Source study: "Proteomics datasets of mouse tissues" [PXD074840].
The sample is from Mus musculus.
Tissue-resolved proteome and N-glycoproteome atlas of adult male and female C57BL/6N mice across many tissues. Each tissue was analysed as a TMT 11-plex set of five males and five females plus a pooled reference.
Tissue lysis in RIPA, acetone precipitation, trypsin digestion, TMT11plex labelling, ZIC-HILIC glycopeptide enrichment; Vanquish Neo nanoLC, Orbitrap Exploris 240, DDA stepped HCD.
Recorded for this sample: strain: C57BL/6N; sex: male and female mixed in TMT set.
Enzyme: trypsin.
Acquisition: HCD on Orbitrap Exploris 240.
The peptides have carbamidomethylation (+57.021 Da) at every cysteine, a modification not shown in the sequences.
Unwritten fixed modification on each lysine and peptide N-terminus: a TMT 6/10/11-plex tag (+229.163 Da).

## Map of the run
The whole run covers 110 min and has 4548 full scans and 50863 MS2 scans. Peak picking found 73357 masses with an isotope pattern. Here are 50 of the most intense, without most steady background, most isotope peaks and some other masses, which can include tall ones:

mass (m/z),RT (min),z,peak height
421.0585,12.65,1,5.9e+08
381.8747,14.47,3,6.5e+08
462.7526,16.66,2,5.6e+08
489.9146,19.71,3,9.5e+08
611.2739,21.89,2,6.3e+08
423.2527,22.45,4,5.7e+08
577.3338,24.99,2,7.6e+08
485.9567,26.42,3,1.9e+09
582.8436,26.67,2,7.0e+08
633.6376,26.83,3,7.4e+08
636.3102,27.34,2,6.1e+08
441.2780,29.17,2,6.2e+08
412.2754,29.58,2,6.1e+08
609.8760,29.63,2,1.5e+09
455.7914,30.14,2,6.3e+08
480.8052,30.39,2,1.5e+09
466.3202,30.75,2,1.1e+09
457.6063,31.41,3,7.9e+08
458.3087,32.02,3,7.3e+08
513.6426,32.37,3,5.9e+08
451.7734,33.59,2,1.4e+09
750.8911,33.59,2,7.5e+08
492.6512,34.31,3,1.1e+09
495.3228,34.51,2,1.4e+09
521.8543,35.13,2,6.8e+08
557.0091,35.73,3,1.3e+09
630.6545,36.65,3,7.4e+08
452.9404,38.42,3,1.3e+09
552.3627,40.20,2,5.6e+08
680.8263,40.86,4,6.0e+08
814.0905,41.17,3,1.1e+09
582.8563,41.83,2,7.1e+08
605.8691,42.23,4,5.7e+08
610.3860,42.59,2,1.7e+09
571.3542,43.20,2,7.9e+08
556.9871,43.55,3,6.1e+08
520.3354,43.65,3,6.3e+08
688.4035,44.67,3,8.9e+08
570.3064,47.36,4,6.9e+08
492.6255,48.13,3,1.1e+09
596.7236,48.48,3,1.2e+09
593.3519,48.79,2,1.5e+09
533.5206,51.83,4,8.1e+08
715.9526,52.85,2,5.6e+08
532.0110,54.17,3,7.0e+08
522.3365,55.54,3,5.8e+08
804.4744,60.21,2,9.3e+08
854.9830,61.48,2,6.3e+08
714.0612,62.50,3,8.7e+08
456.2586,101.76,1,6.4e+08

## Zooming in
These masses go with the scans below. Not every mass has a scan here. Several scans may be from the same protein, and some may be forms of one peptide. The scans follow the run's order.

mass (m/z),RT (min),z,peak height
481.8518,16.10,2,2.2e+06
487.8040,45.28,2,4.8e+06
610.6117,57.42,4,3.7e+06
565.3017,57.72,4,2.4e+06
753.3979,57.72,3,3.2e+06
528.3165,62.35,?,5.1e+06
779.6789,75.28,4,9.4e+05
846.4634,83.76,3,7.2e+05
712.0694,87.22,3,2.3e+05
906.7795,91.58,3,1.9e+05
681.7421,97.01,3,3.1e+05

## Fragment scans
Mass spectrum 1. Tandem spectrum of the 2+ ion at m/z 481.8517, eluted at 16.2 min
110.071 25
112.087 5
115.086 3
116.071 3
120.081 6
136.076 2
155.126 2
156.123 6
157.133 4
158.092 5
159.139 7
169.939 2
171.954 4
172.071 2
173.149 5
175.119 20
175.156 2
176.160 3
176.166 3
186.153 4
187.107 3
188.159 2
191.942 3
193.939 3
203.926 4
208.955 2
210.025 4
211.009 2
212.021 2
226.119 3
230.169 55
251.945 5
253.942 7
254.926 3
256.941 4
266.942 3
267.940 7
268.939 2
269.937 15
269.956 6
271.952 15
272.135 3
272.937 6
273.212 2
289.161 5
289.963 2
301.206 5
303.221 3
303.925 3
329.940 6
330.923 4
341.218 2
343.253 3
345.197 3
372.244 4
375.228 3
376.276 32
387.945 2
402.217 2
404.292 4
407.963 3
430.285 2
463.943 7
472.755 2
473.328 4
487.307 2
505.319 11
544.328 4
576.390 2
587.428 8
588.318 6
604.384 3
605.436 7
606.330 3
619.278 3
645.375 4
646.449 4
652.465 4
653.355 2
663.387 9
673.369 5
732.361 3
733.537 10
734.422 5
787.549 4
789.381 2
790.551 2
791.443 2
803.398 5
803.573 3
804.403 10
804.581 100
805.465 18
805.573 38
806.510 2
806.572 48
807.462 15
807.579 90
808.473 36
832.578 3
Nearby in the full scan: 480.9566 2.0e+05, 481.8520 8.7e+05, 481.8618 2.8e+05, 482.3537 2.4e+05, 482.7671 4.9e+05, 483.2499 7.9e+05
Ion assignments: -
Matches: no reliable match

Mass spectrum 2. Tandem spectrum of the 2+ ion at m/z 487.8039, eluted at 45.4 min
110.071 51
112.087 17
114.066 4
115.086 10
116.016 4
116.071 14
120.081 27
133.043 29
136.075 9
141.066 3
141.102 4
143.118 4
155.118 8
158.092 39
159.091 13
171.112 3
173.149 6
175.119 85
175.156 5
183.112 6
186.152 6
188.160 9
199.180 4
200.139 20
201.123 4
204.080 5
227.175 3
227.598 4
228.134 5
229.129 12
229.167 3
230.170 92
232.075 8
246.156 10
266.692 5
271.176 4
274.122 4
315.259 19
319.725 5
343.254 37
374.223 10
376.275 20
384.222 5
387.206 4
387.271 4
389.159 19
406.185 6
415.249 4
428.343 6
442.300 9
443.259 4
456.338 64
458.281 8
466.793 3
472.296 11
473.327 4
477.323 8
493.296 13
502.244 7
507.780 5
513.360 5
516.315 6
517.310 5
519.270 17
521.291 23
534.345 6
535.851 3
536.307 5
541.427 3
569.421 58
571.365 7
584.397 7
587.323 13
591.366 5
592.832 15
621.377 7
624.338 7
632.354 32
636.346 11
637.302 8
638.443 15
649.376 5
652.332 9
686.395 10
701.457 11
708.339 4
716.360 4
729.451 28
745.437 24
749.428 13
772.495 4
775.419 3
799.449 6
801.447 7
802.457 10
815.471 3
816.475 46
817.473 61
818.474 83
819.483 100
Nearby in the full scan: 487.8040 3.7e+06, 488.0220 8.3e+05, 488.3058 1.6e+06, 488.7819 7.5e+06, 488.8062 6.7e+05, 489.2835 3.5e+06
Ion assignments: 112.087 [imm R-NH3], 158.092 [y1-NH3], 175.119 [y1], 229.129 [y2-NH3], 230.170 [whole tag], 246.156 [y2], 274.122 [int AAM], 315.259 [a1], 343.254 [b1], 387.206 [int LAAM], 428.343 [a2], 456.338 [b2], 502.244 [y5-NH3], 519.270 [y5], 632.354 [y6], 701.457 [a5], 729.451 [b5]
Matches: {"LLAAMAR": "moderate"}
Protein: Oxysterol-binding protein-related protein 1 (Osbpl1a, Q91XL9), if the peptide is right

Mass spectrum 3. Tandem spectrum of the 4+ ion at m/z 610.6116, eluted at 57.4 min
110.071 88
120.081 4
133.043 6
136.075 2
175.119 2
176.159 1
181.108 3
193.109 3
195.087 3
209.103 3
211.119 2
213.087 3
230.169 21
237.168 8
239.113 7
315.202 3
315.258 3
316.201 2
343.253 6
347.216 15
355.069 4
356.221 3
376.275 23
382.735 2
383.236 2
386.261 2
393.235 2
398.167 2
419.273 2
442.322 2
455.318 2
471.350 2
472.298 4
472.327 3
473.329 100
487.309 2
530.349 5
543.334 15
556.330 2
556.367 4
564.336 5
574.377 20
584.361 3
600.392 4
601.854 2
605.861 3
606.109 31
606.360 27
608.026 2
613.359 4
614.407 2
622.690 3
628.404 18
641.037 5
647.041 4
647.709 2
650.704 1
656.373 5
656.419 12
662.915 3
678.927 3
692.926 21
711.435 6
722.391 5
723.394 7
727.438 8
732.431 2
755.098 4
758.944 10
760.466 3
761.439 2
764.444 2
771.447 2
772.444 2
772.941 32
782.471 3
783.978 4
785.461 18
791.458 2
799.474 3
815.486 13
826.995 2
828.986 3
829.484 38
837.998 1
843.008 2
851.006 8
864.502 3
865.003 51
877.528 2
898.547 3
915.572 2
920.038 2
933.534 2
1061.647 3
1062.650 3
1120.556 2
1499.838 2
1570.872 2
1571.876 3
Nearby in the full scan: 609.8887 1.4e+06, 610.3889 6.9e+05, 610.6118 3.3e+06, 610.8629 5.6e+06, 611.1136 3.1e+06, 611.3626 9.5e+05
Ion assignments: 110.071 [imm H], 133.043 [imm C(cam)], 181.108 [int AH-CO], 209.103 [int AH], 211.119 [int HT-CO], 230.169 [whole tag], 237.168 [y2++], 239.113 [int HT], 315.258 [a1], 343.253 [b1], 347.216 [y4-H2O++], 356.221 [y4++], 376.275 [y1], 382.735 [y5-H2O++], 455.318 [y2-H2O], 471.350 [int LK], 472.298 [b2], 473.329 [y2], 487.309 [int KE], 543.334 [b3], 556.367 [y3-H2O], 574.377 [y3], 600.392 [int ELK], 606.109 [precursor-H2O++++], 606.360 [precursor-NH3++++], 622.690 [b12+++], 628.404 [b7++], 656.373 [b13+++], 656.419 [b4], 692.926 [b8++], 711.435 [y4], 771.447 [y9++], 772.941 [b9++], 782.471 [y5], 785.461 [b5], 829.484 [b10++], 865.003 [b11++], 898.547 [b6], 933.534 [b12++]
Matches: {"LEALELKECLAHTPK": "very strong"}
Protein: Glutathione S-transferase omega-1 (Gsto1, O09131)

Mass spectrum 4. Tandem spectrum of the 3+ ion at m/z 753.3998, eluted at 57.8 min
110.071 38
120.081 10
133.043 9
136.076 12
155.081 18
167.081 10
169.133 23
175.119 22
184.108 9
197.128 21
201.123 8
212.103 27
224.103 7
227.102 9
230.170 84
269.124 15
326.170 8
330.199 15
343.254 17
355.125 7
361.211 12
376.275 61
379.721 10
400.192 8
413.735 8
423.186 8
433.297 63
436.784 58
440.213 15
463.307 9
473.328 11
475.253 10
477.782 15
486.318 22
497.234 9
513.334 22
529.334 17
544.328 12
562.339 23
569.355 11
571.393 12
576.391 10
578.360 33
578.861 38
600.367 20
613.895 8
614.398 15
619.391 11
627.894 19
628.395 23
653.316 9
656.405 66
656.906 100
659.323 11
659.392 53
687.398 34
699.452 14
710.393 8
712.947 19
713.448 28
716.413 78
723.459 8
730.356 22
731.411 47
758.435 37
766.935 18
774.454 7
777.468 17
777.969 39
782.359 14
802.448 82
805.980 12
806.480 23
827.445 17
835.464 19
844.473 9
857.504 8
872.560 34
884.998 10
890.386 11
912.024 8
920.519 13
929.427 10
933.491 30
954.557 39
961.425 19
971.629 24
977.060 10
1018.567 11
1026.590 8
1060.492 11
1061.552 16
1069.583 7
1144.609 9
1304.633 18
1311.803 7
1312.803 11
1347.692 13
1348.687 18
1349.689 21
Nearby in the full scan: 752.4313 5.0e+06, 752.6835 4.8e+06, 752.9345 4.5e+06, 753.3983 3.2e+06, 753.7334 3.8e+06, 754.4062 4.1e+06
Ion assignments: 110.071 [imm H], 230.170 [whole tag], 343.254 [b1], 376.275 [y1], 379.721 [y5++], 440.213 [int QDPV], 477.782 [y7++], 513.334 [y2], 529.334 [b2], 600.367 [y3], 687.398 [y4], 731.411 [b4], 758.435 [y5], 774.454 [a5], 802.448 [b5], 857.504 [y6], 933.491 [b6], 954.557 [y7], 1061.552 [b7], 1069.583 [y8], 1304.633 [b9]
Matches: {"LWMAAMQQDPVASSHK": "very strong"}
Protein: Glutathione S-transferase omega-1 (Gsto1, O09131)
Likely interfering peptide: IKGDVPSVGLEGPNIDLQGPEGK, 4+, precursor 752.43. Ions: 433.297 [y2], 562.339 [y3], 659.392 [y4], 716.413 [y5], 844.473 [y6], 872.560 [b4], 971.629 [b5], 1311.803 [b9]

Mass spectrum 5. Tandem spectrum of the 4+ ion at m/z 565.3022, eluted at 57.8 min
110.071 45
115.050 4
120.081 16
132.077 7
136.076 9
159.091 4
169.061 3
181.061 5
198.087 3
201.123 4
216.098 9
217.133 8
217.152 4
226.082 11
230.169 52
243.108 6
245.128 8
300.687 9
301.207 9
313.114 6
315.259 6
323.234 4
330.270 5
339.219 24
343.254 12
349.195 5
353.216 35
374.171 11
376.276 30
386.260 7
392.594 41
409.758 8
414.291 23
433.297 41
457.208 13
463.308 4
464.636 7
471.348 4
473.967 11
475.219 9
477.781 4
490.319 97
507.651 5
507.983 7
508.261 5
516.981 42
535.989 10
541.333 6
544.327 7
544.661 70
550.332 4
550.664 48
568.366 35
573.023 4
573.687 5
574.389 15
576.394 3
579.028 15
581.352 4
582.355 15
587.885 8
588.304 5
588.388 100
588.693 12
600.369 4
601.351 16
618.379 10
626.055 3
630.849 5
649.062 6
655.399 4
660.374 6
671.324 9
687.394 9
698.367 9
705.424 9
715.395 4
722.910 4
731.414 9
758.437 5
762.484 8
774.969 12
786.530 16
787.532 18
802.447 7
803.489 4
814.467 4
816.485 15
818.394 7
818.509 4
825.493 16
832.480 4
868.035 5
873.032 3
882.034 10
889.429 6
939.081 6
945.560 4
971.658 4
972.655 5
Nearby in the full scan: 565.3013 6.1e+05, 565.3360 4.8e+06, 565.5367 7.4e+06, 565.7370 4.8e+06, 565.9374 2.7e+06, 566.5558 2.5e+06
Same neutral mass as scan 4, in a different charge state and at about the same time. The peaks in common include that scan's b1, b4, b5, y1, y3, y4, y5 and y7++.
Ion assignments: 110.071 [imm H], 159.091 [imm W], 230.169 [whole tag], 300.687 [y3++], 315.259 [a1], 343.254 [b1], 376.276 [y1], 477.781 [y7++], 582.355 [y3-H2O], 600.369 [y3], 660.374 [b3], 687.394 [y4], 731.414 [b4], 758.437 [y5], 802.447 [b5]
Matches: {"LWMAAMQQDPVASSHK": "strong"}
Protein: Glutathione S-transferase omega-1 (Gsto1, O09131)
Likely interfering peptide: ALPGHLKPFETLLSQNQGGK, 5+, precursor 565.34. Ions: 414.291 [b2], 433.297 [y2], 490.319 [y3], 568.366 [b4], 618.379 [y4], 705.424 [b5], 818.509 [b6]

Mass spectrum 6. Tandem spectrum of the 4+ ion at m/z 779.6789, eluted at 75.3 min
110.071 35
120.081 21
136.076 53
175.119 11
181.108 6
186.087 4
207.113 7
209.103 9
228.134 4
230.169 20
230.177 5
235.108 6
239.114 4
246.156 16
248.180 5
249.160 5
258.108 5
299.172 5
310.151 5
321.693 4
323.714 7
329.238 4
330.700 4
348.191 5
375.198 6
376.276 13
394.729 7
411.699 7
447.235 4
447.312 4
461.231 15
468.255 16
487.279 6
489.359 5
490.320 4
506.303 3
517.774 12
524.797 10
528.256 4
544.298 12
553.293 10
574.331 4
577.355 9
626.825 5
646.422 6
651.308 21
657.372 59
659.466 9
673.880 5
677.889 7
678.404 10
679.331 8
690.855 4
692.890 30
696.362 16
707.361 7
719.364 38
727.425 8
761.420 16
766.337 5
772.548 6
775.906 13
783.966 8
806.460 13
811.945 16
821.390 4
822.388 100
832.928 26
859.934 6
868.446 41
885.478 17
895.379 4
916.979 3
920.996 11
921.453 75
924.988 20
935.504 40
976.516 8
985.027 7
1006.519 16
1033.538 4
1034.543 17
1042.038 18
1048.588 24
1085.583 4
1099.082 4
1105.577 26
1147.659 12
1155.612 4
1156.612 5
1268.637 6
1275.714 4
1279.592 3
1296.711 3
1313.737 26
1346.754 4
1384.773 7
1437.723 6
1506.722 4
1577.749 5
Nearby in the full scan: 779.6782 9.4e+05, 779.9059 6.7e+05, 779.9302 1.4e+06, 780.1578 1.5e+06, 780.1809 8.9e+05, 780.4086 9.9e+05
Ion assignments: 110.071 [imm H], 120.081 [imm F], 230.169 [whole tag], 299.172 [int VQA], 310.151 [int THA], 323.714 [y4++], 329.238 [b1], 376.276 [y1], 490.320 [y3], 577.355 [b3], 646.422 [y4], 657.372 [y11++], 678.404 [b4], 692.890 [y12++], 761.420 [y13++], 806.460 [b5], 811.945 [y14++], 885.478 [y15++], 920.996 [y16++], 935.504 [b6], 976.516 [y17-NH3++], 985.027 [y17++], 1048.588 [b7], 1147.659 [b8], 1275.714 [b9], 1296.711 [y11-NH3], 1313.737 [y11], 1346.754 [b10], 1384.773 [y12]
Matches: {"VFTTQELVQAFTHAPAALEADRGGK": "very strong"}
Protein: Activator of 90 kDa heat shock protein ATPase homolog 1 (Ahsa1, Q8BK64)
Likely interfering peptide: EQGYDVIAYLANIGQKEDFEEAR, 4+, precursor 779.91. Ions: 175.119 [y1], 246.156 [y2], 375.198 [y3], 651.308 [y5], 707.361 [b4], 766.337 [y6], 822.388 [b5], 895.379 [y7], 921.453 [b6], 1105.577 [b8], 1268.637 [b9], 1437.723 [y10]

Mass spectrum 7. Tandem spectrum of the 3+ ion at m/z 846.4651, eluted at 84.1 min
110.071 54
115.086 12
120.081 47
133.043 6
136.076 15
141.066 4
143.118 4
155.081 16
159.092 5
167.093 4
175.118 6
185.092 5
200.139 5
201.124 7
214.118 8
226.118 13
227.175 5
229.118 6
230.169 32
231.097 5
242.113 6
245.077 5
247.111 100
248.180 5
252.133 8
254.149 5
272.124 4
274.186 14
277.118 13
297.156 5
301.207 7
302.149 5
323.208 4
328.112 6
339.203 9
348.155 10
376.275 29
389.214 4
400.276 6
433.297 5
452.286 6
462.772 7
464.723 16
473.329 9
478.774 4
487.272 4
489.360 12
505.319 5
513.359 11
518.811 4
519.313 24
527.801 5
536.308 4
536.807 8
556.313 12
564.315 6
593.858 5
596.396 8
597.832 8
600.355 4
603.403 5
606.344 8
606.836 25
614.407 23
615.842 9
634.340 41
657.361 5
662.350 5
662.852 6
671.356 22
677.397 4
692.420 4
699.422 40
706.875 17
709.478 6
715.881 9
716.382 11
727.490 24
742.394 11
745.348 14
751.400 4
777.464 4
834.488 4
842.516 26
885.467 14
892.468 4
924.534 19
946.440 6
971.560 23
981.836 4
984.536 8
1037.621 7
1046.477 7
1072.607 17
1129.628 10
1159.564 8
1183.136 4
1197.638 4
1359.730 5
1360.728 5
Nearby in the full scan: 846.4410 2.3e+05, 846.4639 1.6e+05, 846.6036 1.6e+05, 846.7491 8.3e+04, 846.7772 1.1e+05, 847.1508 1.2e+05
Ion assignments: -
Matches: no confident match

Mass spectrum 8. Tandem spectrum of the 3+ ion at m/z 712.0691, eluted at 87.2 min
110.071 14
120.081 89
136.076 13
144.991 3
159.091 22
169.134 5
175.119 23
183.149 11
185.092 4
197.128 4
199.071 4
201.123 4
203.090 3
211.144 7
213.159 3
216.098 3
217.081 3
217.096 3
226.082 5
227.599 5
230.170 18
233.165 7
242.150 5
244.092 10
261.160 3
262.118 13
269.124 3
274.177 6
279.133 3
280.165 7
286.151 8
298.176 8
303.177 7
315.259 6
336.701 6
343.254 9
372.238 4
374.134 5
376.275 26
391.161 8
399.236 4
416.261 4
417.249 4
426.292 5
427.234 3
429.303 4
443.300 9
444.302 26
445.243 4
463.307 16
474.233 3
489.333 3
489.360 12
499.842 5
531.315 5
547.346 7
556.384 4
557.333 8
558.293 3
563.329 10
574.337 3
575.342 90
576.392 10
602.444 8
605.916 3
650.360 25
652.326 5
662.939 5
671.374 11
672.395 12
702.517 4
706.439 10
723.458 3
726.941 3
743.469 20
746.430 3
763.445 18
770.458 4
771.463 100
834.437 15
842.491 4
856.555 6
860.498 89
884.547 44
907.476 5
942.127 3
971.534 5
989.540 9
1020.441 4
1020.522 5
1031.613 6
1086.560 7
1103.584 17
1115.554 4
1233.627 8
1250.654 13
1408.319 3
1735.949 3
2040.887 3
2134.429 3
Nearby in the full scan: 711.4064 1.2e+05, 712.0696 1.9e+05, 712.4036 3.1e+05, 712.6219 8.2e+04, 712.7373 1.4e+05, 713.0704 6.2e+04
Ion assignments: 120.081 [imm F], 169.134 [int PV-CO], 175.119 [y1], 183.149 [int PL-CO], 197.128 [int PV], 201.123 [int LS], 211.144 [int PL], 213.159 [int VI], 216.098 [int NE-CO], 226.082 [int NE-H2O], 230.170 [whole tag], 233.165 [int IF-CO], 242.150 [int LQ], 244.092 [int NE], 261.160 [int IF], 262.118 [int FN], 280.165 [int PLS-H2O], 286.151 [y2-NH3], 298.176 [int PLS], 303.177 [y2], 315.259 [a1], 343.254 [b1], 391.161 [int FNE], 399.236 [y3-NH3], 416.261 [y3], 426.292 [b2-H2O], 444.302 [b2], 445.243 [int PLSF], 547.346 [a3], 557.333 [b3-H2O], 563.329 [y4], 575.342 [b3], 650.360 [y5], 672.395 [b4], 743.469 [a5], 763.445 [y6], 771.463 [b5], 842.491 [y7-H2O], 856.555 [a6], 860.498 [y7], 884.547 [b6], 971.534 [y8-H2O], 989.540 [y8], 1031.613 [b7], 1086.560 [y9-NH3], 1103.584 [y9], 1233.627 [y10-NH3], 1250.654 [y10]
Matches: {"ITMPVIFNEPLSFLQR": "very strong"}
Protein: Oxysterol-binding protein-related protein 1 (Osbpl1a, Q91XL9)

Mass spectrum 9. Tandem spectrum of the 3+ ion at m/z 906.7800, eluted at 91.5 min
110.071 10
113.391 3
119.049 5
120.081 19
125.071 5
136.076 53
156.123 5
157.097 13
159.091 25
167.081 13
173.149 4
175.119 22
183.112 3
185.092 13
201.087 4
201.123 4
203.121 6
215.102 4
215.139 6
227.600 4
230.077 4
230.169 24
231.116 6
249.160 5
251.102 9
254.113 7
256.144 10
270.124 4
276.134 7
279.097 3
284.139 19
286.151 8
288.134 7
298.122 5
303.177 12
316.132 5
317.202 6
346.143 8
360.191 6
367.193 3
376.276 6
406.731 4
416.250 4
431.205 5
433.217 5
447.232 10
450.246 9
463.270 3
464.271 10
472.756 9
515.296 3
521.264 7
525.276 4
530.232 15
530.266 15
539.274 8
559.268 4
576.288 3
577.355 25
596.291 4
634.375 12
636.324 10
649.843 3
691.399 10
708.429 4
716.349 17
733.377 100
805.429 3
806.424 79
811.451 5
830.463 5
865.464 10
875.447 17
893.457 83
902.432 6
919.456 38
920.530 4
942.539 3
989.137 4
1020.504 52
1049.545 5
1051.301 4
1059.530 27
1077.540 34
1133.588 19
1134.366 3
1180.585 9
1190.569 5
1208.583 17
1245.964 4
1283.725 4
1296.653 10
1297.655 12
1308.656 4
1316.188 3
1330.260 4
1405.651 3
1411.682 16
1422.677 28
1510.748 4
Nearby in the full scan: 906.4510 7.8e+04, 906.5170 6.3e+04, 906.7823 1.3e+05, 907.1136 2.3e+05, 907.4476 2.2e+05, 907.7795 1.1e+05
Ion assignments: 120.081 [imm F], 136.076 [imm Y], 157.097 [int SP-CO], 159.091 [imm W], 167.081 [int SP-H2O], 175.119 [y1], 185.092 [int SP], 203.121 [int MV-CO], 215.102 [int VD], 215.139 [int LT], 230.077 [int GGD], 230.169 [whole tag], 231.116 [int MV], 251.102 [int DY-CO], 256.144 [int WP-CO], 270.124 [int TW-H2O], 276.134 [int FQ], 279.097 [int DY], 284.139 [int WP], 286.151 [y2-NH3], 288.134 [int TW], 298.122 [int PSM-H2O], 303.177 [y2], 316.132 [int PSM], 317.202 [b1], 346.143 [int MVD], 367.193 [y5++], 431.205 [int PWF], 433.217 [y3-NH3], 450.246 [y3], 464.271 [b2], 530.232 [int PSMVD], 559.268 [int PWFQ], 577.355 [b3], 634.375 [b4], 636.324 [y4], 691.399 [b5], 716.349 [y5-NH3], 733.377 [y5], 806.424 [b6], 865.464 [a7], 875.447 [b7-H2O], 893.457 [b7], 902.432 [y6-NH3], 919.456 [y6], 1020.504 [y7], 1049.545 [a9], 1059.530 [b9-H2O], 1077.540 [b9], 1133.588 [y8], 1180.585 [a10], 1190.569 [b10-H2O], 1208.583 [b10], 1296.653 [y9], 1297.655 [y9 M+1], 1411.682 [y10], 1422.677 [b12], 1510.748 [y11]
Matches: {"SFLGGDSPSMVDYLTWPWFQR": "very strong"}
Protein: Glutathione S-transferase omega-1 (Gsto1, O09131)

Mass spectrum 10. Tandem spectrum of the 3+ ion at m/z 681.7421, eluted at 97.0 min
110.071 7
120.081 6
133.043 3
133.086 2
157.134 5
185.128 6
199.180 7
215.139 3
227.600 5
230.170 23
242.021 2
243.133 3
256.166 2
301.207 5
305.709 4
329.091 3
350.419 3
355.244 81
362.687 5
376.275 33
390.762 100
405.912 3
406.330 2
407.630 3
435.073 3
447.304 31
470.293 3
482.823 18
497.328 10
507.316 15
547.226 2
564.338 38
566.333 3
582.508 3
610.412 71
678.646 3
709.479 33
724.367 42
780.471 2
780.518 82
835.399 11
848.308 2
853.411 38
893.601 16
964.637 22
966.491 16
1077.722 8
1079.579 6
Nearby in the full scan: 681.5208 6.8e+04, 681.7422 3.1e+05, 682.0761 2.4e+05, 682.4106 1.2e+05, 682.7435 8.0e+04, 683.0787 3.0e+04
Ion assignments: 133.043 [imm C(cam)], 157.134 [int AL-CO], 185.128 [int AL], 215.139 [int IE-CO], 230.170 [whole tag], 243.133 [int IE], 256.166 [int ALA], 301.207 [b1], 362.687 [y4++], 376.275 [y1], 497.328 [b3], 507.316 [y2], 564.338 [y3], 610.412 [b4], 709.479 [b5], 724.367 [y4], 780.518 [b6], 835.399 [y5-H2O], 853.411 [y5], 893.601 [b7], 964.637 [b8], 966.491 [y6], 1077.722 [b9], 1079.579 [y7]
Matches: {"APVLVALALIECGMK": "very strong"}
Protein: Protein tyrosine phosphatase type IVA 2 (Ptp4a2, O70274)

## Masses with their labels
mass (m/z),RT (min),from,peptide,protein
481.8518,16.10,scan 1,unlabelled,-
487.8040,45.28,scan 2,LLAAMAR (uncertain),"Osbpl1a, if the peptide is right"
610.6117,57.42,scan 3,LEALELKECLAHTPK,Gsto1
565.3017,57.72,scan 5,LWMAAMQQDPVASSHK,Gsto1
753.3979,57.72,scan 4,LWMAAMQQDPVASSHK,Gsto1
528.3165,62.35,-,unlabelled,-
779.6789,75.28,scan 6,VFTTQELVQAFTHAPAALEADRGGK,Ahsa1
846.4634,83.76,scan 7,unlabelled,-
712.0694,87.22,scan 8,ITMPVIFNEPLSFLQR,Osbpl1a
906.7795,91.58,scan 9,SFLGGDSPSMVDYLTWPWFQR,Gsto1
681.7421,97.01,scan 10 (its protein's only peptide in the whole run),APVLVALALIECGMK,Ptp4a2 (rests on one peptide)

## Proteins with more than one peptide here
- Scans 3, 4, 5 and 9: 3 peptides of Glutathione S-transferase omega-1 (Gsto1, O09131). These scans cover residues 162-197 and 200-215 of its 240 residues.